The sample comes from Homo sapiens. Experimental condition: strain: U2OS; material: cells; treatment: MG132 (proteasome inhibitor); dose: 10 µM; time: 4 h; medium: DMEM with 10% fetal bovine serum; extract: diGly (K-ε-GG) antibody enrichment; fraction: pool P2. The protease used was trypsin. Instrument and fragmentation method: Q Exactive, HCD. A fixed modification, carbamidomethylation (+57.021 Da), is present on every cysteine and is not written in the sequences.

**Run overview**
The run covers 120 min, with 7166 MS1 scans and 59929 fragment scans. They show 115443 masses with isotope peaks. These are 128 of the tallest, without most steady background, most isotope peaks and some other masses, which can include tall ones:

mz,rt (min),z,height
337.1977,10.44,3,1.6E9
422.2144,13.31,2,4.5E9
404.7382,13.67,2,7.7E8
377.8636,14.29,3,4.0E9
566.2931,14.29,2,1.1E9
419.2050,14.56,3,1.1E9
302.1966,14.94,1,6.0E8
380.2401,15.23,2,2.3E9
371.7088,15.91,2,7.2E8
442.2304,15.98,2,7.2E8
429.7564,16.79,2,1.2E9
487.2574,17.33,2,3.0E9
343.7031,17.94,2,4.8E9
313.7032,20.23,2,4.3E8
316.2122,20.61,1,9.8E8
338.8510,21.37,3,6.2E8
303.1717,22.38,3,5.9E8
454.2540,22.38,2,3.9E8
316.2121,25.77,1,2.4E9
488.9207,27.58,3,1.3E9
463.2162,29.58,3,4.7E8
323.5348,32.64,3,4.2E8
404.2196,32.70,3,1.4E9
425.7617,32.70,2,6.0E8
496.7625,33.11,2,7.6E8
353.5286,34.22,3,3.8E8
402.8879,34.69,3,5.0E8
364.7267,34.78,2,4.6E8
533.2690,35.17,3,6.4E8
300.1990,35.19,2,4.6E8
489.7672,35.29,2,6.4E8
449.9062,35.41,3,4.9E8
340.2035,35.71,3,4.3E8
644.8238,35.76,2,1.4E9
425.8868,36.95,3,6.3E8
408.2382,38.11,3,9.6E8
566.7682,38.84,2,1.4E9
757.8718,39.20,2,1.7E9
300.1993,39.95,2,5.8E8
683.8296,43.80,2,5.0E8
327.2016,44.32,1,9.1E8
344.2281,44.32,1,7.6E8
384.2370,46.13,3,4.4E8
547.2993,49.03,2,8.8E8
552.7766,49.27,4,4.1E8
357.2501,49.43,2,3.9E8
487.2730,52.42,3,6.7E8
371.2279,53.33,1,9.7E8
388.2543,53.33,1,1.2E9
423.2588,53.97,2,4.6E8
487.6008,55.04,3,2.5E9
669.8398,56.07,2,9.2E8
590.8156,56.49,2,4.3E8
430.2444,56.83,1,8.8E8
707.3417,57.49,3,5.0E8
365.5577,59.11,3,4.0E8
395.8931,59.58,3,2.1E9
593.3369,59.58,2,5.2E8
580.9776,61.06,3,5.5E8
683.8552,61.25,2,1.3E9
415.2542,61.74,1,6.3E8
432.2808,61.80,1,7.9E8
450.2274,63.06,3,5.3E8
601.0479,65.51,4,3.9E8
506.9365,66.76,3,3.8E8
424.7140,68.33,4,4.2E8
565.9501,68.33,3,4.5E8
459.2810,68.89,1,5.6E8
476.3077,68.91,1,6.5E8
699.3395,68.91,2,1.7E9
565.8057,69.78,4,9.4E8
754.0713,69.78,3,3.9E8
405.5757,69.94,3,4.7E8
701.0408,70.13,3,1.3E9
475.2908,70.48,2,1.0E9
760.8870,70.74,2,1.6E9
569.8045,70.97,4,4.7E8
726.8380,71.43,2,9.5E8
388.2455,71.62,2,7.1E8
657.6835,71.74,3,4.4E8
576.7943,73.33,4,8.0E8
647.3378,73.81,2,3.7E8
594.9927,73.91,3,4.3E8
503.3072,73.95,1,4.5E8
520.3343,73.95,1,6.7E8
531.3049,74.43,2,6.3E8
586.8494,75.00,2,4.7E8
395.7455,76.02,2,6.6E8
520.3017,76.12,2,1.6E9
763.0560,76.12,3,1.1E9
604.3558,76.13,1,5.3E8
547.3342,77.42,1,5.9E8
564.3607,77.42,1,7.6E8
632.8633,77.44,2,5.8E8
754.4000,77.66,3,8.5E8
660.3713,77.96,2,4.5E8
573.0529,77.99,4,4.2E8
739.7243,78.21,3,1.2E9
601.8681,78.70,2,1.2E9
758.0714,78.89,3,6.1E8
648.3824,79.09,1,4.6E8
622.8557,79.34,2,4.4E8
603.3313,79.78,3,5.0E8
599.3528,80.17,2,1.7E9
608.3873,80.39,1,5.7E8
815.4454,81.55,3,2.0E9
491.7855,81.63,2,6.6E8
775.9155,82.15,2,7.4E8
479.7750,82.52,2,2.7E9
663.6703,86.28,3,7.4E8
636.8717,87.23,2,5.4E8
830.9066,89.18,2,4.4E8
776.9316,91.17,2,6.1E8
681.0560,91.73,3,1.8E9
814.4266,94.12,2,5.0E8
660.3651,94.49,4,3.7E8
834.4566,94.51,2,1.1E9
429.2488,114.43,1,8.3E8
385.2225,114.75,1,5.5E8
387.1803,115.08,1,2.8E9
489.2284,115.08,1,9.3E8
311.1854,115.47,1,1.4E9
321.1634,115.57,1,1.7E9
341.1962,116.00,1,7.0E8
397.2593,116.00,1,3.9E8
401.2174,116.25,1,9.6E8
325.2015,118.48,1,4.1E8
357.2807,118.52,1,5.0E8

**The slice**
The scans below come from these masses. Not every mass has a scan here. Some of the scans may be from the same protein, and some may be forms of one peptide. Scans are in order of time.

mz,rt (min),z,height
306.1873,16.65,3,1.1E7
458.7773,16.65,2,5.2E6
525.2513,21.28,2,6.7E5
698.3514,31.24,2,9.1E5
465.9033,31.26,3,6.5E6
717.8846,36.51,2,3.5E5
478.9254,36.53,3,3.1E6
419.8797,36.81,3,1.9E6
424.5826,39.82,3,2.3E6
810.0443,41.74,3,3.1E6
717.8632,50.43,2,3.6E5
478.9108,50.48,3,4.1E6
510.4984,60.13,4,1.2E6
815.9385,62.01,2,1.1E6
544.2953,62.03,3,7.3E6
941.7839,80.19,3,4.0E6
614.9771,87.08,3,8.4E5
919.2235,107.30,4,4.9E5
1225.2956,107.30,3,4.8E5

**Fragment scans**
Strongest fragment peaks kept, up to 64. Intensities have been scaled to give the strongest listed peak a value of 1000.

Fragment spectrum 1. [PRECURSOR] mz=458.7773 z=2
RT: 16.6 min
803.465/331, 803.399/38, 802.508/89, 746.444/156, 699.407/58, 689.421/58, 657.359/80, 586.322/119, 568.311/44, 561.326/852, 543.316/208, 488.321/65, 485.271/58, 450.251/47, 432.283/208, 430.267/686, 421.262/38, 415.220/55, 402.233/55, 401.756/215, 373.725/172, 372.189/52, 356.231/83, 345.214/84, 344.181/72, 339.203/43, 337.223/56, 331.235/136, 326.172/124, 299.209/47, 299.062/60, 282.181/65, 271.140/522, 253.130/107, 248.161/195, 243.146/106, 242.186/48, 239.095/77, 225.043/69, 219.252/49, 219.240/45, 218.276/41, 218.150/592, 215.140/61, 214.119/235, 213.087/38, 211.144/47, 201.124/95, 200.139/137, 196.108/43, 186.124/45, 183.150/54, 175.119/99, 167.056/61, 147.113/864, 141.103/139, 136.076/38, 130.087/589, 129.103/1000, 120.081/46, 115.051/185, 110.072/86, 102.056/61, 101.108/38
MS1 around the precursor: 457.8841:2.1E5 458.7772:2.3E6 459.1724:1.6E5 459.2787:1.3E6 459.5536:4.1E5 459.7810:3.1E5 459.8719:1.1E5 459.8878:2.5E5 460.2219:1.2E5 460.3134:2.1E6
Proposed sequence: LK[GG]ETLAK
Match confidence: 0.99
Protein: Protein FAM98A (FAM98A, Q8NCA5)
Peak annotations:
803.465/331 y_6, 803.399/38 ?, 802.508/89 ?, 746.444/156 ?, 699.407/58 b_5, 689.421/58 ?, 657.359/80 ?, 586.322/119 b_4, 568.311/44 b_4-H2O, 561.326/852 y_5, 543.316/208 y_5-H2O, 488.321/65 ?, 485.271/58 b_3, 450.251/47 ?, 432.283/208 y_4, 430.267/686 ?, 421.262/38 ?, 415.220/55 internal ETLA, 402.233/55 y_6 2+, 401.756/215 ?, 373.725/172 ?, 372.189/52 internal K[GG]E, 356.231/83 b_2, 345.214/84 ?, 344.181/72 internal ETL, 339.203/43 b_2-NH3, 337.223/56 ?, 331.235/136 y_3, 326.172/124 internal ETL-H2O, 299.209/47 ?, 299.062/60 ?, 282.181/65 ?, 271.140/522 ?, 253.130/107 ?, 248.161/195 ?, 243.146/106 ?, 242.186/48 ?, 239.095/77 ?, 225.043/69 ?, 219.252/49 ?, 219.240/45 ?, 218.276/41 ?, 218.150/592 y_2, 215.140/61 internal TL, 214.119/235 ?, 213.087/38 ?, 211.144/47 ?, 201.124/95 y_2-NH3, 200.139/137 y_2-H2O, 196.108/43 ?, 186.124/45 ?, 183.150/54 ?, 175.119/99 ?, 167.056/61 ?, 147.113/864 y_1, 141.103/139 ?, 136.076/38 ?, 130.087/589 y_1-NH3, 129.103/1000 y_1-H2O, 120.081/46 ?, 115.051/185 ?, 110.072/86 ?, 102.056/61 imm. E, 101.108/38 imm. K

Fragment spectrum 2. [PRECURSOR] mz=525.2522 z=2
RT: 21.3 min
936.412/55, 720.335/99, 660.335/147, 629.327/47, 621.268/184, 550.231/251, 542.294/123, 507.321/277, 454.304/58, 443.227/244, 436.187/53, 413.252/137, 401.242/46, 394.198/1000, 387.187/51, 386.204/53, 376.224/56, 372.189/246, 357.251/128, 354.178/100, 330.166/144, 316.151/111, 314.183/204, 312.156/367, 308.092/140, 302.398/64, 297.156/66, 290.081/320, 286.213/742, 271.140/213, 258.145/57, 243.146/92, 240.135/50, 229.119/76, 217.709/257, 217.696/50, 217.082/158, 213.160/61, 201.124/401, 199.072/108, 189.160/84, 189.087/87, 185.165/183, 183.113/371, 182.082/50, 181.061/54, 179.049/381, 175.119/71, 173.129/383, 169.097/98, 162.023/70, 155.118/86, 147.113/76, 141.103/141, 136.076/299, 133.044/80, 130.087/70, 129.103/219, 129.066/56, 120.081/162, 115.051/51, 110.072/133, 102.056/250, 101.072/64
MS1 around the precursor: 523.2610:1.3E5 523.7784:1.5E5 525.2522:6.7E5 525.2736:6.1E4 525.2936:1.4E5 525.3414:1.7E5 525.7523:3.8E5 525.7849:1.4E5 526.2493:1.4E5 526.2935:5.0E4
Proposed sequence: LSEVAK[GG]EC
Match confidence: 0.99
Protein: Omega-amidase NIT2 (NIT2, Q9NQR4)
Peak annotations:
936.412/55 y_7, 720.335/99 y_5, 660.335/147 ?, 629.327/47 ?, 621.268/184 y_4, 550.231/251 y_3, 542.294/123 internal EVAK[GG], 507.321/277 ?, 454.304/58 ?, 443.227/244 internal AK[GG]E, 436.187/53 ?, 413.252/137 internal VAK[GG], 401.242/46 ?, 394.198/1000 ?, 387.187/51 internal SEVA, 386.204/53 ?, 376.224/56 ?, 372.189/246 ?, 357.251/128 ?, 354.178/100 ?, 330.166/144 b_3, 316.151/111 internal SEV, 314.183/204 ?, 312.156/367 b_3-H2O, 308.092/140 y_2, 302.398/64 ?, 297.156/66 ?, 290.081/320 y_2-H2O, 286.213/742 ?, 271.140/213 ?, 258.145/57 ?, 243.146/92 ?, 240.135/50 ?, 229.119/76 ?, 217.709/257 ?, 217.696/50 ?, 217.082/158 ?, 213.160/61 ?, 201.124/401 b_2, 199.072/108 ?, 189.160/84 ?, 189.087/87 ?, 185.165/183 ?, 183.113/371 b_2-H2O, 182.082/50 ?, 181.061/54 ?, 179.049/381 y_1, 175.119/71 ?, 173.129/383 a_2, 169.097/98 ?, 162.023/70 ?, 155.118/86 ?, 147.113/76 ?, 141.103/141 ?, 136.076/299 ?, 133.044/80 imm. C(cam), 130.087/70 ?, 129.103/219 ?, 129.066/56 ?, 120.081/162 ?, 115.051/51 ?, 110.072/133 ?, 102.056/250 imm. E, 101.072/64 ?

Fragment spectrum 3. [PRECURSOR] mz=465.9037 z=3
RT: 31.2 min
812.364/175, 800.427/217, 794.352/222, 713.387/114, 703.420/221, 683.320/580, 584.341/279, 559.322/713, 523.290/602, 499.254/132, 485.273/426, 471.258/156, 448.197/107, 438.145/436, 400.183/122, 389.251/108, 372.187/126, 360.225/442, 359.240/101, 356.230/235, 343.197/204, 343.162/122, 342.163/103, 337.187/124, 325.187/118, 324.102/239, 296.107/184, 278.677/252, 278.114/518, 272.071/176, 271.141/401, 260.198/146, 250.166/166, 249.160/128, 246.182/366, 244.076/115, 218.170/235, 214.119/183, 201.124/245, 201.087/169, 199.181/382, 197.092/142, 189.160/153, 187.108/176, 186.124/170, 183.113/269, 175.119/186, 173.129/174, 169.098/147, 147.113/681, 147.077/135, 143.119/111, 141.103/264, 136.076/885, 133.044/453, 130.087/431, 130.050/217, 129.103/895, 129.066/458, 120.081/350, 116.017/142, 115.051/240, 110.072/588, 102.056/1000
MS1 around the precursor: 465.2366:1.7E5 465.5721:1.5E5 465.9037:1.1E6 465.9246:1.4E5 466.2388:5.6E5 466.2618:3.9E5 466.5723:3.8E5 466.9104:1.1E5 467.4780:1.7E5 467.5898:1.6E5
Proposed sequence: LK[GG]EVECYNVK
Match confidence: 0.99
Protein: Kelch repeat and BTB domain-containing protein 6 (KBTBD6, Q86V97)
Peak annotations:
812.364/175 y_6, 800.427/217 ?, 794.352/222 y_6-H2O, 713.387/114 b_5, 703.420/221 ?, 683.320/580 y_5, 584.341/279 b_4, 559.322/713 ?, 523.290/602 y_4, 499.254/132 ?, 485.273/426 b_3, 471.258/156 internal K[GG]EV, 448.197/107 ?, 438.145/436 internal CYN, 400.183/122 ?, 389.251/108 ?, 372.187/126 ?, 360.225/442 y_3, 359.240/101 ?, 356.230/235 b_2, 343.197/204 y_3-NH3, 343.162/122 ?, 342.163/103 y_5 2+, 337.187/124 ?, 325.187/118 ?, 324.102/239 ?, 296.107/184 ?, 278.677/252 ?, 278.114/518 ?, 272.071/176 ?, 271.141/401 ?, 260.198/146 ?, 250.166/166 ?, 249.160/128 ?, 246.182/366 y_2, 244.076/115 ?, 218.170/235 ?, 214.119/183 ?, 201.124/245 ?, 201.087/169 ?, 199.181/382 ?, 197.092/142 ?, 189.160/153 ?, 187.108/176 ?, 186.124/170 ?, 183.113/269 ?, 175.119/186 ?, 173.129/174 ?, 169.098/147 ?, 147.113/681 y_1, 147.077/135 ?, 143.119/111 ?, 141.103/264 ?, 136.076/885 imm. Y, 133.044/453 imm. C(cam), 130.087/431 y_1-NH3, 130.050/217 ?, 129.103/895 y_1-H2O, 129.066/458 ?, 120.081/350 ?, 116.017/142 ?, 115.051/240 ?, 110.072/588 ?, 102.056/1000 imm. E

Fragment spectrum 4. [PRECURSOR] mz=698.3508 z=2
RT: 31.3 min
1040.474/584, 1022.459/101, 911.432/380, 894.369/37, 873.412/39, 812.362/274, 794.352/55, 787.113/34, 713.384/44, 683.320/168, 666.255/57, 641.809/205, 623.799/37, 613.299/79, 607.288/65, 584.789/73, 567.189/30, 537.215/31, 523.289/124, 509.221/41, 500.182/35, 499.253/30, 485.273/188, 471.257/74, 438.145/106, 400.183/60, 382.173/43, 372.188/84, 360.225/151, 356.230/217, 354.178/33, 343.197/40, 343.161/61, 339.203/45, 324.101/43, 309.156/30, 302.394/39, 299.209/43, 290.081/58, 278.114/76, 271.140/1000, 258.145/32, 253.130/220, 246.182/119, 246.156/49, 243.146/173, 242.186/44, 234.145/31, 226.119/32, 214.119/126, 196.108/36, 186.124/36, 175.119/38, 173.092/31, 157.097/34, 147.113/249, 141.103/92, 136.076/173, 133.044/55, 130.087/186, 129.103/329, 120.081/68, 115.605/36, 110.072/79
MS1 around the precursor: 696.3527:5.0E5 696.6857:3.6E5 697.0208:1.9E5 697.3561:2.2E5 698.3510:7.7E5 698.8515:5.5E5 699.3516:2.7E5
Same neutral mass as scan 3, in a different charge state and at about the same time. Shared peaks include that scan's b_3, b_5, y_1, y_2, y_3, y_4, y_5 and y_6.
Proposed sequence: LK[GG]EVECYNVK
Match confidence: 0.99
Protein: Kelch repeat and BTB domain-containing protein 6 (KBTBD6, Q86V97)
Peak annotations:
1040.474/584 y_8, 1022.459/101 y_8-H2O, 911.432/380 y_7, 894.369/37 ?, 873.412/39 b_6, 812.362/274 y_6, 794.352/55 y_6-H2O, 787.113/34 ?, 713.384/44 b_5, 683.320/168 y_5, 666.255/57 ?, 641.809/205 y_9 2+, 623.799/37 ?, 613.299/79 ?, 607.288/65 ?, 584.789/73 ?, 567.189/30 internal ECYN, 537.215/31 internal CYNV, 523.289/124 y_4, 509.221/41 ?, 500.182/35 ?, 499.253/30 ?, 485.273/188 b_3, 471.257/74 internal K[GG]EV, 438.145/106 internal CYN, 400.183/60 ?, 382.173/43 ?, 372.188/84 internal K[GG]E, 360.225/151 y_3, 356.230/217 b_2, 354.178/33 internal K[GG]E-H2O, 343.197/40 y_3-NH3, 343.161/61 ?, 339.203/45 b_2-NH3, 324.101/43 internal CY, 309.156/30 ?, 302.394/39 ?, 299.209/43 ?, 290.081/58 internal EC, 278.114/76 internal YN, 271.140/1000 ?, 258.145/32 ?, 253.130/220 ?, 246.182/119 y_2, 246.156/49 ?, 243.146/173 ?, 242.186/44 ?, 234.145/31 ?, 226.119/32 ?, 214.119/126 internal NV, 196.108/36 ?, 186.124/36 internal NV-CO, 175.119/38 ?, 173.092/31 ?, 157.097/34 ?, 147.113/249 y_1, 141.103/92 ?, 136.076/173 imm. Y, 133.044/55 imm. C(cam), 130.087/186 y_1-NH3, 129.103/329 y_1-H2O, 120.081/68 ?, 115.605/36 ?, 110.072/79 ?

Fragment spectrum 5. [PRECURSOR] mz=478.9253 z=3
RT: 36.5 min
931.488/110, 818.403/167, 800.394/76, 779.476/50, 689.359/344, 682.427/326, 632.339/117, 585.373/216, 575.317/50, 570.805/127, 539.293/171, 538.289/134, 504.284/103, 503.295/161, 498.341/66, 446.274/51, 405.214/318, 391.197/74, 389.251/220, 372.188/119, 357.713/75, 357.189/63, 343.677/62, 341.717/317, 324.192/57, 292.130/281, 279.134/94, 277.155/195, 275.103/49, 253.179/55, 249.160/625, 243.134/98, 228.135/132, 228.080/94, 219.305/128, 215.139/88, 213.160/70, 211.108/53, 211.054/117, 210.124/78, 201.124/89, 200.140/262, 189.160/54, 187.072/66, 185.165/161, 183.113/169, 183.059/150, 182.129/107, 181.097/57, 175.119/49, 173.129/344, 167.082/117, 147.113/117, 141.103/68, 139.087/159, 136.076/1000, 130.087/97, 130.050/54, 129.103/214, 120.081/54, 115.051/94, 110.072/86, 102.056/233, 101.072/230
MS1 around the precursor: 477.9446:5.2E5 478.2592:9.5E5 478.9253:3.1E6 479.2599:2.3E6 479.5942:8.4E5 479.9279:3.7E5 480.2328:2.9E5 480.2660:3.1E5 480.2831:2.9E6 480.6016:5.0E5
Proposed sequence: LYQVLEGENK[GG]K
Match confidence: 0.99
Protein: HAUS augmin-like complex subunit 3 (HAUS3, Q68CZ6)
Peak annotations:
931.488/110 y_7, 818.403/167 y_6, 800.394/76 y_6-H2O, 779.476/50 ?, 689.359/344 y_5, 682.427/326 ?, 632.339/117 y_4, 585.373/216 ?, 575.317/50 ?, 570.805/127 y_9-H2O 2+, 539.293/171 ?, 538.289/134 ?, 504.284/103 b_4, 503.295/161 y_3, 498.341/66 ?, 446.274/51 ?, 405.214/318 b_3, 391.197/74 internal YQV, 389.251/220 y_2, 372.188/119 ?, 357.713/75 ?, 357.189/63 ?, 343.677/62 ?, 341.717/317 ?, 324.192/57 ?, 292.130/281 ?, 279.134/94 ?, 277.155/195 b_2, 275.103/49 ?, 253.179/55 ?, 249.160/625 a_2, 243.134/98 ?, 228.135/132 ?, 228.080/94 ?, 219.305/128 ?, 215.139/88 ?, 213.160/70 ?, 211.108/53 ?, 211.054/117 ?, 210.124/78 ?, 201.124/89 ?, 200.140/262 ?, 189.160/54 ?, 187.072/66 ?, 185.165/161 ?, 183.113/169 ?, 183.059/150 ?, 182.129/107 ?, 181.097/57 ?, 175.119/49 ?, 173.129/344 ?, 167.082/117 ?, 147.113/117 y_1, 141.103/68 ?, 139.087/159 ?, 136.076/1000 imm. Y, 130.087/97 y_1-NH3, 130.050/54 ?, 129.103/214 y_1-H2O, 120.081/54 ?, 115.051/94 ?, 110.072/86 ?, 102.056/233 imm. E, 101.072/230 imm. Q

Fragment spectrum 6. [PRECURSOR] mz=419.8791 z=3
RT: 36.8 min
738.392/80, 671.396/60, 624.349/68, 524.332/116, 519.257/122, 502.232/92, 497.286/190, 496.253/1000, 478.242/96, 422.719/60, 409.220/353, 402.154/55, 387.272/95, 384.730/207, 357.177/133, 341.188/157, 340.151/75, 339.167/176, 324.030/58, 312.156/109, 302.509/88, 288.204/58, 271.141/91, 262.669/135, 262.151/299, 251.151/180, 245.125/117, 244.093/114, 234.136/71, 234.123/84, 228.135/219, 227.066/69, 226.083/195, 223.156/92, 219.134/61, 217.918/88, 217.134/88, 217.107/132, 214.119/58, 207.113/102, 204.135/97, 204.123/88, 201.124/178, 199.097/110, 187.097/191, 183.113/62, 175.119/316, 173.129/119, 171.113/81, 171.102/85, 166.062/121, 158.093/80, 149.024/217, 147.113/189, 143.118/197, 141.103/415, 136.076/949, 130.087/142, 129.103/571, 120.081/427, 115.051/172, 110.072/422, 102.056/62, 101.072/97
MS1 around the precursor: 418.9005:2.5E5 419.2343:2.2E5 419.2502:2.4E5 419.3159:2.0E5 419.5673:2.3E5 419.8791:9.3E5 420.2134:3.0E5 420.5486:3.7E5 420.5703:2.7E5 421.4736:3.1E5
Proposed sequence: QDIYK[GG]SFSR
Match confidence: 0.99
Protein: SCY1-like protein 2 (SCYL2, Q6P3W7)
Peak annotations:
738.392/80 y_5, 671.396/60 ?, 624.349/68 ?, 524.332/116 ?, 519.257/122 ?, 502.232/92 b_4-H2O, 497.286/190 ?, 496.253/1000 y_4, 478.242/96 y_4-H2O, 422.719/60 ?, 409.220/353 y_3, 402.154/55 ?, 387.272/95 ?, 384.730/207 ?, 357.177/133 b_3, 341.188/157 ?, 340.151/75 b_3-NH3, 339.167/176 b_3-H2O, 324.030/58 ?, 312.156/109 ?, 302.509/88 ?, 288.204/58 ?, 271.141/91 ?, 262.669/135 ?, 262.151/299 y_2, 251.151/180 ?, 245.125/117 y_2-NH3, 244.093/114 b_2, 234.136/71 ?, 234.123/84 ?, 228.135/219 ?, 227.066/69 b_2-NH3, 226.083/195 b_2-H2O, 223.156/92 ?, 219.134/61 ?, 217.918/88 ?, 217.134/88 ?, 217.107/132 ?, 214.119/58 ?, 207.113/102 ?, 204.135/97 ?, 204.123/88 ?, 201.124/178 ?, 199.097/110 ?, 187.097/191 ?, 183.113/62 ?, 175.119/316 y_1, 173.129/119 ?, 171.113/81 ?, 171.102/85 ?, 166.062/121 ?, 158.093/80 y_1-NH3, 149.024/217 ?, 147.113/189 ?, 143.118/197 ?, 141.103/415 ?, 136.076/949 imm. Y, 130.087/142 ?, 129.103/571 ?, 120.081/427 imm. F, 115.051/172 ?, 110.072/422 ?, 102.056/62 ?, 101.072/97 a_1

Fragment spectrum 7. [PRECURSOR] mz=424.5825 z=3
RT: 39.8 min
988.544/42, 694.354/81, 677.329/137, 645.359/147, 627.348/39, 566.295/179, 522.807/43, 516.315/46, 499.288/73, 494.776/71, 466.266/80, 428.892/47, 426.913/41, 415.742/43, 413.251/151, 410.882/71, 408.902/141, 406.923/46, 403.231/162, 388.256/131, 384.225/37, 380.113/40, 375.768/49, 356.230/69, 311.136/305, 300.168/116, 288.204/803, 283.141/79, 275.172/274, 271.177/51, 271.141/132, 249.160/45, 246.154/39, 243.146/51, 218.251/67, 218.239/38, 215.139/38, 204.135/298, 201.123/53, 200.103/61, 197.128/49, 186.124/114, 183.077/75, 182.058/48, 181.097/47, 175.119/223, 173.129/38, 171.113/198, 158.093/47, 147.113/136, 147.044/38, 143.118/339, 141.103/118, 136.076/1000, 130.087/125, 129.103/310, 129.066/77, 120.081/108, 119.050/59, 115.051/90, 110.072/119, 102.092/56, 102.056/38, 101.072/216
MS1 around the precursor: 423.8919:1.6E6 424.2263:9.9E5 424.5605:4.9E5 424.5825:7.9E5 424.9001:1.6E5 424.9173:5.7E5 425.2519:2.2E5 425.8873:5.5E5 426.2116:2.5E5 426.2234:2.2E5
Proposed sequence: LGITK[GG]EQLAGK
Match confidence: 0.99
Protein: SCY1-like protein 2 (SCYL2, Q6P3W7)
Peak annotations:
988.544/42 y_8, 694.354/81 ?, 677.329/137 ?, 645.359/147 y_6, 627.348/39 y_6-H2O, 566.295/179 ?, 522.807/43 ?, 516.315/46 y_5, 499.288/73 b_8 2+, 494.776/71 y_8 2+, 466.266/80 ?, 428.892/47 ?, 426.913/41 ?, 415.742/43 ?, 413.251/151 ?, 410.882/71 ?, 408.902/141 ?, 406.923/46 ?, 403.231/162 ?, 388.256/131 y_4, 384.225/37 ?, 380.113/40 ?, 375.768/49 ?, 356.230/69 ?, 311.136/305 ?, 300.168/116 ?, 288.204/803 ?, 283.141/79 ?, 275.172/274 y_3, 271.177/51 ?, 271.141/132 ?, 249.160/45 ?, 246.154/39 ?, 243.146/51 ?, 218.251/67 ?, 218.239/38 ?, 215.139/38 ?, 204.135/298 y_2, 201.123/53 ?, 200.103/61 ?, 197.128/49 ?, 186.124/114 y_2-H2O, 183.077/75 ?, 182.058/48 ?, 181.097/47 ?, 175.119/223 ?, 173.129/38 ?, 171.113/198 b_2, 158.093/47 ?, 147.113/136 y_1, 147.044/38 ?, 143.118/339 a_2, 141.103/118 ?, 136.076/1000 ?, 130.087/125 y_1-NH3, 129.103/310 y_1-H2O, 129.066/77 ?, 120.081/108 ?, 119.050/59 ?, 115.051/90 ?, 110.072/119 ?, 102.092/56 ?, 102.056/38 imm. E, 101.072/216 imm. Q

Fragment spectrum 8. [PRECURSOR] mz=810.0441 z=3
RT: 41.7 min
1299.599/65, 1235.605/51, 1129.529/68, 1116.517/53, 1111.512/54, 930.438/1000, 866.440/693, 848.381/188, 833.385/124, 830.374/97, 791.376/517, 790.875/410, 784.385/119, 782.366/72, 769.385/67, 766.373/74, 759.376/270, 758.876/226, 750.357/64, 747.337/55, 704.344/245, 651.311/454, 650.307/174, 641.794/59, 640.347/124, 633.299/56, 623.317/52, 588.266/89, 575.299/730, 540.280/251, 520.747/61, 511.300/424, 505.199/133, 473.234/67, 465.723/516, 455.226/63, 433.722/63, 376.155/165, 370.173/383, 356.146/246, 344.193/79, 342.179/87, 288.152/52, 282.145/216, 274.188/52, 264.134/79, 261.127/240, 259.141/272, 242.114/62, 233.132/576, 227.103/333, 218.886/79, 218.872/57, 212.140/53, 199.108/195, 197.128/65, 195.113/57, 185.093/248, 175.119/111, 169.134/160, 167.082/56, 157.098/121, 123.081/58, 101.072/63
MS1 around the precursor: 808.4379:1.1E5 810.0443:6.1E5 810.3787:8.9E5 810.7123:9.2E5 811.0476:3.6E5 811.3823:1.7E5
Proposed sequence: M[Oxidation]LDEK[GG]TPPSPSGQPEEPGM[Oxidation]VR
Match confidence: 0.99
Protein: SH3KBP1-binding protein 1 (SHKBP1, Q8TBC3)
Peak annotations:
1299.599/65 y_12, 1235.605/51 y_12-CH4SO, 1129.529/68 b_9, 1116.517/53 ?, 1111.512/54 b_9-H2O, 930.438/1000 y_8, 866.440/693 y_8-CH4SO, 848.381/188 b_6, 833.385/124 y_7, 830.374/97 b_6-H2O, 791.376/517 y_15 2+ M+1, 790.875/410 y_15 2+, 784.385/119 b_6-CH4SO, 782.366/72 y_15-NH3 2+, 769.385/67 y_7-CH4SO, 766.373/74 ?, 759.376/270 y_15-CH4SO 2+ M+1, 758.876/226 y_15-CH4SO 2+, 750.357/64 ?, 747.337/55 b_5, 704.344/245 y_6, 651.311/454 ?, 650.307/174 y_12 2+, 641.794/59 y_12-NH3 2+, 640.347/124 y_6-CH4SO, 633.299/56 ?, 623.317/52 ?, 588.266/89 internal DEK[GG]T, 575.299/730 y_5, 540.280/251 ?, 520.747/61 y_9-H2O 2+, 511.300/424 y_5-CH4SO, 505.199/133 b_4, 473.234/67 internal EK[GG]T, 465.723/516 y_8 2+, 455.226/63 internal EK[GG]T-H2O, 433.722/63 y_8-CH4SO 2+, 376.155/165 b_3, 370.173/383 internal PSGQ, 356.146/246 internal PEE, 344.193/79 internal K[GG]T, 342.179/87 ?, 288.152/52 y_5 2+, 282.145/216 internal PPS, 274.188/52 y_2, 264.134/79 internal PPS-H2O, 261.127/240 b_2, 259.141/272 ?, 242.114/62 internal PSG, 233.132/576 a_2, 227.103/333 internal PE, 218.886/79 ?, 218.872/57 ?, 212.140/53 ?, 199.108/195 internal TP, 197.128/65 b_2-CH4SO, 195.113/57 internal PP, 185.093/248 internal PS, 175.119/111 y_1, 169.134/160 ?, 167.082/56 internal PS-H2O, 157.098/121 internal PS-CO, 123.081/58 ?, 101.072/63 imm. Q

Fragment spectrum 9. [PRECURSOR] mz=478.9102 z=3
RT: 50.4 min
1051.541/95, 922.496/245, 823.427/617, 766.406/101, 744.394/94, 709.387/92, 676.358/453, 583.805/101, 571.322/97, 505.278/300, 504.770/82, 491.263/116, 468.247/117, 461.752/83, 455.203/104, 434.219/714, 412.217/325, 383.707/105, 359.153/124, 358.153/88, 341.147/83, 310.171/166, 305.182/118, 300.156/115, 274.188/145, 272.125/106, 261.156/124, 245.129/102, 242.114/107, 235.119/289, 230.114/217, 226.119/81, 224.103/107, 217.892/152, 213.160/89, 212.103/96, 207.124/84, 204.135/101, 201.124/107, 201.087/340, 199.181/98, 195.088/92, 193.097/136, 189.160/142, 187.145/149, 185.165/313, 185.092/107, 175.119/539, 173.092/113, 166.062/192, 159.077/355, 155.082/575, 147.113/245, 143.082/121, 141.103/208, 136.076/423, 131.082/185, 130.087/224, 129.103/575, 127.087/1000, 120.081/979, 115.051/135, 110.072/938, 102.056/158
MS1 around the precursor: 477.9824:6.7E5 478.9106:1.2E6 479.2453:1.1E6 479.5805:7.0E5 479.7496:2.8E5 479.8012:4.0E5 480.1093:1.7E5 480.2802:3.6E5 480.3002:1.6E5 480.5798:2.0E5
Proposed sequence: GPSAAEVFK[GG]CVR
Match confidence: 0.99
Protein: Kelch repeat and BTB domain-containing protein 6 (KBTBD6, Q86V97) (or a close relative)
Peak annotations:
1051.541/95 y_7, 922.496/245 y_6, 823.427/617 y_5, 766.406/101 ?, 744.394/94 ?, 709.387/92 ?, 676.358/453 y_4, 583.805/101 ?, 571.322/97 ?, 505.278/300 ?, 504.770/82 ?, 491.263/116 ?, 468.247/117 ?, 461.752/83 y_6 2+, 455.203/104 ?, 434.219/714 y_3, 412.217/325 y_5 2+, 383.707/105 ?, 359.153/124 ?, 358.153/88 ?, 341.147/83 ?, 310.171/166 ?, 305.182/118 ?, 300.156/115 internal AEV, 274.188/145 y_2, 272.125/106 internal AAE, 261.156/124 ?, 245.129/102 ?, 242.114/107 b_3, 235.119/289 ?, 230.114/217 internal SAA, 226.119/81 ?, 224.103/107 b_3-H2O, 217.892/152 ?, 213.160/89 ?, 212.103/96 internal SAA-H2O, 207.124/84 ?, 204.135/101 ?, 201.124/107 ?, 201.087/340 internal AE, 199.181/98 ?, 195.088/92 ?, 193.097/136 ?, 189.160/142 ?, 187.145/149 ?, 185.165/313 ?, 185.092/107 internal PS, 175.119/539 y_1, 173.092/113 internal AE-CO, 166.062/192 ?, 159.077/355 internal SA, 155.082/575 b_2, 147.113/245 ?, 143.082/121 internal AA, 141.103/208 ?, 136.076/423 ?, 131.082/185 internal SA-CO, 130.087/224 ?, 129.103/575 ?, 127.087/1000 a_2, 120.081/979 imm. F, 115.051/135 ?, 110.072/938 ?, 102.056/158 imm. E

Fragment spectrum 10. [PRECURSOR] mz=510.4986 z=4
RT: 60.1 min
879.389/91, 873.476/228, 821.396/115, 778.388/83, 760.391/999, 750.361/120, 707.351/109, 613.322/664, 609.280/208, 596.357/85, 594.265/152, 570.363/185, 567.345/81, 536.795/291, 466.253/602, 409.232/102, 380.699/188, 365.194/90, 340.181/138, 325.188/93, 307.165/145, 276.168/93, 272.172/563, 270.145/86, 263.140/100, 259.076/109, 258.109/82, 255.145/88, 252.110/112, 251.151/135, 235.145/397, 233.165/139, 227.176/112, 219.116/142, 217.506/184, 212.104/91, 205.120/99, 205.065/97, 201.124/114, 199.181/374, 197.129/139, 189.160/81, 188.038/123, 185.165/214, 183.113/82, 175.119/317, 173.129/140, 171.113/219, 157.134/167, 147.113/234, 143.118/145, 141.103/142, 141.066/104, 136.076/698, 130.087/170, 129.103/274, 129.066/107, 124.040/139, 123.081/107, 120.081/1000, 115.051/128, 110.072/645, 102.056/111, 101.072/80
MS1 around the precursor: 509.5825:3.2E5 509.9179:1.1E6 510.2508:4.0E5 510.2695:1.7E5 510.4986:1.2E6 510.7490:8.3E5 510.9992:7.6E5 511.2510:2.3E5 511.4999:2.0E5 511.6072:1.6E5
Proposed sequence: LGM[Oxidation]CAK[GG]EM[Oxidation]VIFFGHPR
Match confidence: 0.99
Protein: Kelch repeat and BTB domain-containing protein 6 (KBTBD6, Q86V97) (or a close relative)
Peak annotations:
879.389/91 ?, 873.476/228 y_7, 821.396/115 ?, 778.388/83 ?, 760.391/999 y_6, 750.361/120 ?, 707.351/109 ?, 613.322/664 y_5, 609.280/208 ?, 596.357/85 ?, 594.265/152 ?, 570.363/185 ?, 567.345/81 ?, 536.795/291 ?, 466.253/602 y_4, 409.232/102 y_3, 380.699/188 y_6 2+, 365.194/90 ?, 340.181/138 ?, 325.188/93 ?, 307.165/145 y_5 2+, 276.168/93 ?, 272.172/563 y_2, 270.145/86 ?, 263.140/100 ?, 259.076/109 ?, 258.109/82 ?, 255.145/88 y_2-NH3, 252.110/112 ?, 251.151/135 ?, 235.145/397 ?, 233.165/139 ?, 227.176/112 ?, 219.116/142 ?, 217.506/184 ?, 212.104/91 ?, 205.120/99 y_3 2+, 205.065/97 internal GM[Oxidation], 201.124/114 ?, 199.181/374 ?, 197.129/139 ?, 189.160/81 ?, 188.038/123 ?, 185.165/214 ?, 183.113/82 ?, 175.119/317 y_1, 173.129/140 ?, 171.113/219 b_2, 157.134/167 ?, 147.113/234 ?, 143.118/145 a_2, 141.103/142 ?, 141.066/104 ?, 136.076/698 ?, 130.087/170 ?, 129.103/274 ?, 129.066/107 ?, 124.040/139 ?, 123.081/107 ?, 120.081/1000 imm. F, 115.051/128 ?, 110.072/645 imm. H, 102.056/111 imm. E, 101.072/80 ?

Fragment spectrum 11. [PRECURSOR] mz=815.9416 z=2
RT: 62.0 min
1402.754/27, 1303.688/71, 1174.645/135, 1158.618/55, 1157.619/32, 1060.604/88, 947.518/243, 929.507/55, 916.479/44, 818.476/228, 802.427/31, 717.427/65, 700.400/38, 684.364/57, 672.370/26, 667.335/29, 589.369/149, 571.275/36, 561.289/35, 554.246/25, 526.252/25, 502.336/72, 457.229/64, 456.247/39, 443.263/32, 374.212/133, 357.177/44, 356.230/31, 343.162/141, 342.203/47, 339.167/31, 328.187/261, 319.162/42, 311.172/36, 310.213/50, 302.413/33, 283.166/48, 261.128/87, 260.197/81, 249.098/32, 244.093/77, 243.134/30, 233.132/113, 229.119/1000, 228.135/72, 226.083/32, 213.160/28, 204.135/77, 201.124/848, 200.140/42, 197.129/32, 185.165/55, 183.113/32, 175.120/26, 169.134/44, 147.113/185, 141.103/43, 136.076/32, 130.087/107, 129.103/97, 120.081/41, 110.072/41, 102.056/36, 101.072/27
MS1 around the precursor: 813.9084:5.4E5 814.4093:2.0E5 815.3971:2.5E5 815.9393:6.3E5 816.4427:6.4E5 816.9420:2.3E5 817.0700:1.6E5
Proposed sequence: DIVENLETQSK[GG]IK
Match confidence: 0.90
Protein: HAUS augmin-like complex subunit 3 (HAUS3, Q68CZ6)
Peak annotations:
1402.754/27 y_11, 1303.688/71 y_10, 1174.645/135 y_9, 1158.618/55 ?, 1157.619/32 y_9-NH3, 1060.604/88 y_8, 947.518/243 y_7, 929.507/55 y_7-H2O, 916.479/44 ?, 818.476/228 y_6, 802.427/31 ?, 717.427/65 y_5, 700.400/38 y_5-NH3, 684.364/57 b_6, 672.370/26 ?, 667.335/29 b_6-NH3, 589.369/149 y_4, 571.275/36 b_5, 561.289/35 ?, 554.246/25 b_5-NH3, 526.252/25 ?, 502.336/72 y_3, 457.229/64 b_4, 456.247/39 internal IVEN, 443.263/32 internal SK[GG]I, 374.212/133 ?, 357.177/44 internal ENL, 356.230/31 internal K[GG]I, 343.162/141 internal VEN, 342.203/47 internal IVE, 339.167/31 internal ENL-H2O, 328.187/261 b_3, 319.162/42 ?, 311.172/36 ?, 310.213/50 ?, 302.413/33 ?, 283.166/48 ?, 261.128/87 ?, 260.197/81 y_2, 249.098/32 ?, 244.093/77 internal EN, 243.134/30 internal LE, 233.132/113 ?, 229.119/1000 b_2, 228.135/72 internal NL, 226.083/32 internal EN-H2O, 213.160/28 internal IV, 204.135/77 ?, 201.124/848 a_2, 200.140/42 internal NL-CO, 197.129/32 ?, 185.165/55 internal IV-CO, 183.113/32 ?, 175.120/26 ?, 169.134/44 ?, 147.113/185 y_1, 141.103/43 ?, 136.076/32 ?, 130.087/107 y_1-NH3, 129.103/97 y_1-H2O, 120.081/41 ?, 110.072/41 ?, 102.056/36 imm. E, 101.072/27 imm. Q

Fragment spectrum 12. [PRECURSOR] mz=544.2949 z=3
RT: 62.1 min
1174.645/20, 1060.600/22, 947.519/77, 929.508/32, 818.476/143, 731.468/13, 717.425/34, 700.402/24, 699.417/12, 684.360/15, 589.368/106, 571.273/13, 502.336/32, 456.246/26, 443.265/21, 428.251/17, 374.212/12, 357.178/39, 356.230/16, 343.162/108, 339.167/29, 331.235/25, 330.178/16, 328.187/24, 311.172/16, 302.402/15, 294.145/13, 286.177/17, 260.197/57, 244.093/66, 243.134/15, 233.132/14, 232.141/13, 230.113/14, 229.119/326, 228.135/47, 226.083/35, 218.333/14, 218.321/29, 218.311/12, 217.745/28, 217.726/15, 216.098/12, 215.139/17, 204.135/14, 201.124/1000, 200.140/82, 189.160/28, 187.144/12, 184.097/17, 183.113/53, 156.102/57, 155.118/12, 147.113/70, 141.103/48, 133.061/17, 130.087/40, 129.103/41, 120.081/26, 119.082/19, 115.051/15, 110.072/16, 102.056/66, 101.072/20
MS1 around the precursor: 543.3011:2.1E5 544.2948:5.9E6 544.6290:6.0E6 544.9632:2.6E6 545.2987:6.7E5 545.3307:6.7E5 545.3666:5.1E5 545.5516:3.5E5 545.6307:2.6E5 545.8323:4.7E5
The same neutral mass as scan 11, in a different charge state and at about the same time. Recurring here: scan 11's y_2, y_3, y_4, y_5, y_6, y_7, y_8 and y_9.
Proposed sequence: DIVENLETQSK[GG]IK
Match confidence: 0.99
Protein: HAUS augmin-like complex subunit 3 (HAUS3, Q68CZ6)
Peak annotations:
1174.645/20 y_9, 1060.600/22 y_8, 947.519/77 y_7, 929.508/32 y_7-H2O, 818.476/143 y_6, 731.468/13 ?, 717.425/34 y_5, 700.402/24 y_5-NH3, 699.417/12 y_5-H2O, 684.360/15 b_6, 589.368/106 y_4, 571.273/13 b_5, 502.336/32 y_3, 456.246/26 internal IVEN, 443.265/21 internal SK[GG]I, 428.251/17 ?, 374.212/12 ?, 357.178/39 internal ENL, 356.230/16 internal K[GG]I, 343.162/108 internal VEN, 339.167/29 internal ENL-H2O, 331.235/25 ?, 330.178/16 internal SK[GG], 328.187/24 b_3, 311.172/16 ?, 302.402/15 ?, 294.145/13 ?, 286.177/17 ?, 260.197/57 y_2, 244.093/66 internal EN, 243.134/15 internal LE, 233.132/14 ?, 232.141/13 ?, 230.113/14 internal TQ, 229.119/326 b_2, 228.135/47 internal NL, 226.083/35 internal EN-H2O, 218.333/14 ?, 218.321/29 ?, 218.311/12 ?, 217.745/28 ?, 217.726/15 ?, 216.098/12 internal QS, 215.139/17 internal LE-CO, 204.135/14 ?, 201.124/1000 a_2, 200.140/82 internal NL-CO, 189.160/28 ?, 187.144/12 ?, 184.097/17 ?, 183.113/53 ?, 156.102/57 ?, 155.118/12 ?, 147.113/70 y_1, 141.103/48 ?, 133.061/17 ?, 130.087/40 y_1-NH3, 129.103/41 y_1-H2O, 120.081/26 ?, 119.082/19 ?, 115.051/15 ?, 110.072/16 ?, 102.056/66 imm. E, 101.072/20 imm. Q

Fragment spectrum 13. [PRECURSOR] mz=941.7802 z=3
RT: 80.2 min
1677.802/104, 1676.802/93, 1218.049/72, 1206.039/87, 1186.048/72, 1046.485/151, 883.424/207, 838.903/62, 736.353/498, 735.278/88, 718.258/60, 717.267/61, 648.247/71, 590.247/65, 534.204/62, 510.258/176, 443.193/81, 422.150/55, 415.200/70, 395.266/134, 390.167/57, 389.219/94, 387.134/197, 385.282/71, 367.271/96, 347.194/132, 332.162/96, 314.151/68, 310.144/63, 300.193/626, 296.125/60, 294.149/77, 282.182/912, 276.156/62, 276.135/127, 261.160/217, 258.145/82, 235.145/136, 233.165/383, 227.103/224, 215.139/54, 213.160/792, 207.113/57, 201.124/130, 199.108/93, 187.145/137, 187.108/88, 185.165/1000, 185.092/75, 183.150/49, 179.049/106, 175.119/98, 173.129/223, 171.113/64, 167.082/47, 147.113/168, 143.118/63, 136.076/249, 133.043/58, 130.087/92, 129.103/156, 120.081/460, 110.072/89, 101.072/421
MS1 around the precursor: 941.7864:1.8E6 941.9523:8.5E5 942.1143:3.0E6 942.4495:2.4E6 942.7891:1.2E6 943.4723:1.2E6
Proposed sequence: IVSLPECFNSPYGAK[GG]YFPEYAEK
Match confidence: 0.99
Protein: Omega-amidase NIT2 (NIT2, Q9NQR4)
Peak annotations:
1677.802/104 y_13 M+1, 1676.802/93 y_13, 1218.049/72 ?, 1206.039/87 y_19 2+, 1186.048/72 ?, 1046.485/151 y_8, 883.424/207 y_7, 838.903/62 y_13 2+, 736.353/498 y_6, 735.278/88 internal PECFNS, 718.258/60 ?, 717.267/61 ?, 648.247/71 internal PECFN, 590.247/65 internal PEYAE, 534.204/62 internal PECF, 510.258/176 y_4, 443.193/81 ?, 422.150/55 internal CFN, 415.200/70 ?, 395.266/134 b_4-H2O, 390.167/57 internal PEY, 389.219/94 ?, 387.134/197 internal PEC, 385.282/71 ?, 367.271/96 ?, 347.194/132 y_3, 332.162/96 ?, 314.151/68 ?, 310.144/63 ?, 300.193/626 b_3, 296.125/60 ?, 294.149/77 ?, 282.182/912 b_3-H2O, 276.156/62 y_2, 276.135/127 ?, 261.160/217 ?, 258.145/82 y_2-H2O, 235.145/136 ?, 233.165/383 ?, 227.103/224 internal PE, 215.139/54 ?, 213.160/792 b_2, 207.113/57 ?, 201.124/130 internal SL, 199.108/93 internal PE-CO, 187.145/137 ?, 187.108/88 internal VS, 185.165/1000 a_2, 185.092/75 internal SP, 183.150/49 ?, 179.049/106 ?, 175.119/98 ?, 173.129/223 internal SL-CO, 171.113/64 ?, 167.082/47 internal SP-H2O, 147.113/168 y_1, 143.118/63 ?, 136.076/249 imm. Y, 133.043/58 imm. C(cam), 130.087/92 y_1-NH3, 129.103/156 y_1-H2O, 120.081/460 imm. F, 110.072/89 ?, 101.072/421 ?

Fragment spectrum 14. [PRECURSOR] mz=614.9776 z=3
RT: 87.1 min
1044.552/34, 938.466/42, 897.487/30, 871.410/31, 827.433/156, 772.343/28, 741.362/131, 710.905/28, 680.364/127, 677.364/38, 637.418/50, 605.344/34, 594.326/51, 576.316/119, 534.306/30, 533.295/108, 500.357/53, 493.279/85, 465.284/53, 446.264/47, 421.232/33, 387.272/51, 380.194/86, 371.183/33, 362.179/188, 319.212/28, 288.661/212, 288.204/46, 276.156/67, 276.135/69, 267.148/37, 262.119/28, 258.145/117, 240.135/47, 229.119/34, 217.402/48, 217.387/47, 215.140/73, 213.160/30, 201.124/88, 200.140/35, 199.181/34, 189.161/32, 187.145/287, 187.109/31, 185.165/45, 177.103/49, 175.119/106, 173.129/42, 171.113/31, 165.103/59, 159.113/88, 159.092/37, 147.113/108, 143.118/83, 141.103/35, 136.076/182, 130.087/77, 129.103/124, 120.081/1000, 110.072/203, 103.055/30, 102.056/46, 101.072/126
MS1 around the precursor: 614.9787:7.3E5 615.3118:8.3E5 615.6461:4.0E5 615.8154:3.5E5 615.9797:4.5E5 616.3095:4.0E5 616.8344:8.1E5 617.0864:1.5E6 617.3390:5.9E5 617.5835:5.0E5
Proposed sequence: PPANITM[Oxidation]FQFFSGIEK
Match confidence: 0.99
Protein: Protein FAM98A (FAM98A, Q8NCA5)
Peak annotations:
1044.552/34 ?, 938.466/42 y_8-NH3, 897.487/30 ?, 871.410/31 b_8-NH3, 827.433/156 y_7, 772.343/28 ?, 741.362/131 b_7, 710.905/28 ?, 680.364/127 y_6, 677.364/38 b_7-CH4SO, 637.418/50 ?, 605.344/34 ?, 594.326/51 b_6, 576.316/119 b_6-H2O, 534.306/30 ?, 533.295/108 y_5, 500.357/53 ?, 493.279/85 b_5, 465.284/53 a_5, 446.264/47 y_4, 421.232/33 ?, 387.272/51 ?, 380.194/86 b_4, 371.183/33 ?, 362.179/188 b_4-H2O, 319.212/28 ?, 288.661/212 ?, 288.204/46 ?, 276.156/67 y_2, 276.135/69 internal FQ, 267.148/37 y_5 2+, 262.119/28 ?, 258.145/117 y_2-H2O, 240.135/47 ?, 229.119/34 ?, 217.402/48 ?, 217.387/47 ?, 215.140/73 internal IT, 213.160/30 ?, 201.124/88 ?, 200.140/35 ?, 199.181/34 ?, 189.161/32 ?, 187.145/287 internal IT-CO, 187.109/31 ?, 185.165/45 ?, 177.103/49 b_2-H2O, 175.119/106 ?, 173.129/42 ?, 171.113/31 internal GI, 165.103/59 ?, 159.113/88 ?, 159.092/37 ?, 147.113/108 y_1, 143.118/83 internal GI-CO, 141.103/35 ?, 136.076/182 ?, 130.087/77 y_1-NH3, 129.103/124 y_1-H2O, 120.081/1000 imm. F, 110.072/203 ?, 103.055/30 ?, 102.056/46 imm. E, 101.072/126 imm. Q

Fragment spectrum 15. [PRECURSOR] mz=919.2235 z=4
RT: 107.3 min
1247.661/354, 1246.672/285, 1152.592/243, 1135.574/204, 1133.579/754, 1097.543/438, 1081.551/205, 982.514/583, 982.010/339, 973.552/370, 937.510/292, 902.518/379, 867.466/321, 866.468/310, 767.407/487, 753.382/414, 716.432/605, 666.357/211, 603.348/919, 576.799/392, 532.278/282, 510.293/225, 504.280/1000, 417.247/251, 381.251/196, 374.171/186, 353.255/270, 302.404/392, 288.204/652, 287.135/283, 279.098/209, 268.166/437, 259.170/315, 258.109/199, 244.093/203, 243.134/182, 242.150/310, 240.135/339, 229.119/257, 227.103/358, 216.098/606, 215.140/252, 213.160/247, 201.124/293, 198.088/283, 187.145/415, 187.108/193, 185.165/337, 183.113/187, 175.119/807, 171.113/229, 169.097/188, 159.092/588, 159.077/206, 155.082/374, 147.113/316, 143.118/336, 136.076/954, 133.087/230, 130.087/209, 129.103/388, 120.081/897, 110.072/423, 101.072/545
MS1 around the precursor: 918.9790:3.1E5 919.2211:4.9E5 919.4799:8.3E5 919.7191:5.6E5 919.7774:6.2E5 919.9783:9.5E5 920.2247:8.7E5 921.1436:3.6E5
Proposed sequence: GPLLEDGALSQAVSAGASSPEFTK[GG]LCAWLVSELR
Match confidence: 0.99
Protein: Protein FAM98A (FAM98A, Q8NCA5)
Peak annotations:
1247.661/354 ?, 1246.672/285 y_10, 1152.592/243 b_12, 1135.574/204 b_12-NH3, 1133.579/754 y_9, 1097.543/438 ?, 1081.551/205 b_11, 982.514/583 y_15 2+ M+1, 982.010/339 y_15 2+, 973.552/370 y_8, 937.510/292 ?, 902.518/379 y_7, 867.466/321 b_9 M+1, 866.468/310 b_9, 767.407/487 ?, 753.382/414 b_8, 716.432/605 y_6, 666.357/211 ?, 603.348/919 y_5, 576.799/392 ?, 532.278/282 ?, 510.293/225 b_5, 504.280/1000 y_4, 417.247/251 y_3, 381.251/196 b_4, 374.171/186 internal PEF, 353.255/270 a_4, 302.404/392 ?, 288.204/652 y_2, 287.135/283 internal SQA, 279.098/209 ?, 268.166/437 b_3, 259.170/315 ?, 258.109/199 ?, 244.093/203 internal DGA, 243.134/182 internal LE, 242.150/310 internal GAL, 240.135/339 ?, 229.119/257 ?, 227.103/358 internal PE, 216.098/606 internal SQ, 215.140/252 internal LE-CO, 213.160/247 internal LV, 201.124/293 internal LS, 198.088/283 internal SQ-H2O, 187.145/415 ?, 187.108/193 internal VS, 185.165/337 internal LV-CO, 183.113/187 internal LS-H2O, 175.119/807 y_1, 171.113/229 internal AV, 169.097/188 internal VS-H2O, 159.092/588 imm. W, 159.077/206 internal SA, 155.082/374 b_2, 147.113/316 ?, 143.118/336 internal AV-CO, 136.076/954 ?, 133.087/230 ?, 130.087/209 ?, 129.103/388 ?, 120.081/897 imm. F, 110.072/423 ?, 101.072/545 imm. Q

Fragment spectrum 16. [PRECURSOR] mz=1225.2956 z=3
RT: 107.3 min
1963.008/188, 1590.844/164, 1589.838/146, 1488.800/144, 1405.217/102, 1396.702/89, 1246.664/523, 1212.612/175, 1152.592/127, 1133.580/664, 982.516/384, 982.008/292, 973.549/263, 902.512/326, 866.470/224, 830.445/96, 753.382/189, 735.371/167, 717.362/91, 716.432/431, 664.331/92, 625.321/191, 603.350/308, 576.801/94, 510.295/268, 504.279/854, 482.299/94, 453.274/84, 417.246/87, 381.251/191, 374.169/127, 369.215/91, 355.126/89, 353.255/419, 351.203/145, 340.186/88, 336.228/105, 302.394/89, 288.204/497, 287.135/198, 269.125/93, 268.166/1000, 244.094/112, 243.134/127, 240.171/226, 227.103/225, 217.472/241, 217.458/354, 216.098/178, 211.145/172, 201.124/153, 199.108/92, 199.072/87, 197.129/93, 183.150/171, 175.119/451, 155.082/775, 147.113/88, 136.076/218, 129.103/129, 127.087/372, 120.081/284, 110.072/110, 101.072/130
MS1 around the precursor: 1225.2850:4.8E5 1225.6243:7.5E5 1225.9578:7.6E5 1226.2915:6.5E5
The same neutral mass as scan 15, in a different charge state and at about the same time. The peaks in common include that scan's y_4, y_5, y_6, y_7, y_8, y_9, y_10 and y_15 2+.
Proposed sequence: GPLLEDGALSQAVSAGASSPEFTK[GG]LCAWLVSELR
Match confidence: 0.99
Protein: Protein FAM98A (FAM98A, Q8NCA5)
Peak annotations:
1963.008/188 y_15, 1590.844/164 y_12 M+1, 1589.838/146 y_12, 1488.800/144 y_11, 1405.217/102 ?, 1396.702/89 ?, 1246.664/523 y_10, 1212.612/175 ?, 1152.592/127 b_12, 1133.580/664 y_9, 982.516/384 y_15 2+ M+1, 982.008/292 y_15 2+, 973.549/263 y_8, 902.512/326 y_7, 866.470/224 b_9, 830.445/96 internal PEFTK[GG]L, 753.382/189 b_8, 735.371/167 b_8-H2O, 717.362/91 internal PEFTK[GG], 716.432/431 y_6, 664.331/92 b_7-H2O, 625.321/191 b_6, 603.350/308 y_5, 576.801/94 ?, 510.295/268 b_5, 504.279/854 y_4, 482.299/94 a_5, 453.274/84 internal PLLE, 417.246/87 y_3, 381.251/191 b_4, 374.169/127 internal PEF, 369.215/91 ?, 355.126/89 ?, 353.255/419 a_4, 351.203/145 ?, 340.186/88 ?, 336.228/105 ?, 302.394/89 ?, 288.204/497 y_2, 287.135/198 internal SQA, 269.125/93 internal SQA-H2O, 268.166/1000 b_3, 244.094/112 internal DGA, 243.134/127 internal LE, 240.171/226 a_3, 227.103/225 internal PE, 217.472/241 ?, 217.458/354 ?, 216.098/178 internal SQ, 211.145/172 internal PL, 201.124/153 internal LS, 199.108/92 internal PE-CO, 199.072/87 ?, 197.129/93 ?, 183.150/171 internal PL-CO, 175.119/451 y_1, 155.082/775 b_2, 147.113/88 ?, 136.076/218 ?, 129.103/129 ?, 127.087/372 a_2, 120.081/284 imm. F, 110.072/110 ?, 101.072/130 imm. Q

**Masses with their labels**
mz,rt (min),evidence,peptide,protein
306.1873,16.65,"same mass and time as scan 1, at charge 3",LK[GG]ETLAK,FAM98A
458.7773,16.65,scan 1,LK[GG]ETLAK,FAM98A
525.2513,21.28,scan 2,LSEVAK[GG]EC,NIT2
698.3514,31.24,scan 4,LK[GG]EVECYNVK,KBTBD6
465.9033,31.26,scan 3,LK[GG]EVECYNVK,KBTBD6
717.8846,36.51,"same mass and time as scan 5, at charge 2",LYQVLEGENK[GG]K,HAUS3
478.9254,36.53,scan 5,LYQVLEGENK[GG]K,HAUS3
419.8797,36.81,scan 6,QDIYK[GG]SFSR,SCYL2
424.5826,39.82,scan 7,LGITK[GG]EQLAGK,SCYL2
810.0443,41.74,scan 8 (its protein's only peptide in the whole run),M[Oxidation]LDEK[GG]TPPSPSGQPEEPGM[Oxidation]VR,SHKBP1 (rests on one peptide)
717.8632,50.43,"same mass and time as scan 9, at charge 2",GPSAAEVFK[GG]CVR,KBTBD6 (or a close relative)
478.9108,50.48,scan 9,GPSAAEVFK[GG]CVR,KBTBD6 (or a close relative)
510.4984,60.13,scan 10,LGM[Oxidation]CAK[GG]EM[Oxidation]VIFFGHPR,KBTBD6 (or a close relative)
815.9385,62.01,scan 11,DIVENLETQSK[GG]IK,HAUS3
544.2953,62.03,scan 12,DIVENLETQSK[GG]IK,HAUS3
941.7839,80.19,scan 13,IVSLPECFNSPYGAK[GG]YFPEYAEK,NIT2
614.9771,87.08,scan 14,PPANITM[Oxidation]FQFFSGIEK,FAM98A
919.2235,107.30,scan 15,GPLLEDGALSQAVSAGASSPEFTK[GG]LCAWLVSELR,FAM98A
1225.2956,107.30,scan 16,GPLLEDGALSQAVSAGASSPEFTK[GG]LCAWLVSELR,FAM98A

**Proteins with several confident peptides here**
- Scans 1, 14, 15 and 16: 3 peptides of Protein FAM98A (FAM98A, Q8NCA5). These scans cover residues 21-54, 158-173 and 175-181 of its 518 residues.
- Scans 2 and 13: 2 peptides of Omega-amidase NIT2 (NIT2, Q9NQR4). These scans cover residues 38-60 and 69-76 of its 276 residues.
- Scans 3, 4, 9 and 10: 3 peptides of Kelch repeat and BTB domain-containing protein 6 (KBTBD6, Q86V97). These scans cover residues 255-266, 338-353 and 451-460 of its 674 residues. 2 of the peptides could also come from a close relative.
- Scans 5, 11 and 12: 2 peptides of HAUS augmin-like complex subunit 3 (HAUS3, Q68CZ6). These scans cover residues 451-461 and 585-597 of its 603 residues.
- Scans 6 and 7: 2 peptides of SCY1-like protein 2 (SCYL2, Q6P3W7). These scans cover residues 272-280 and 559-569 of its 929 residues.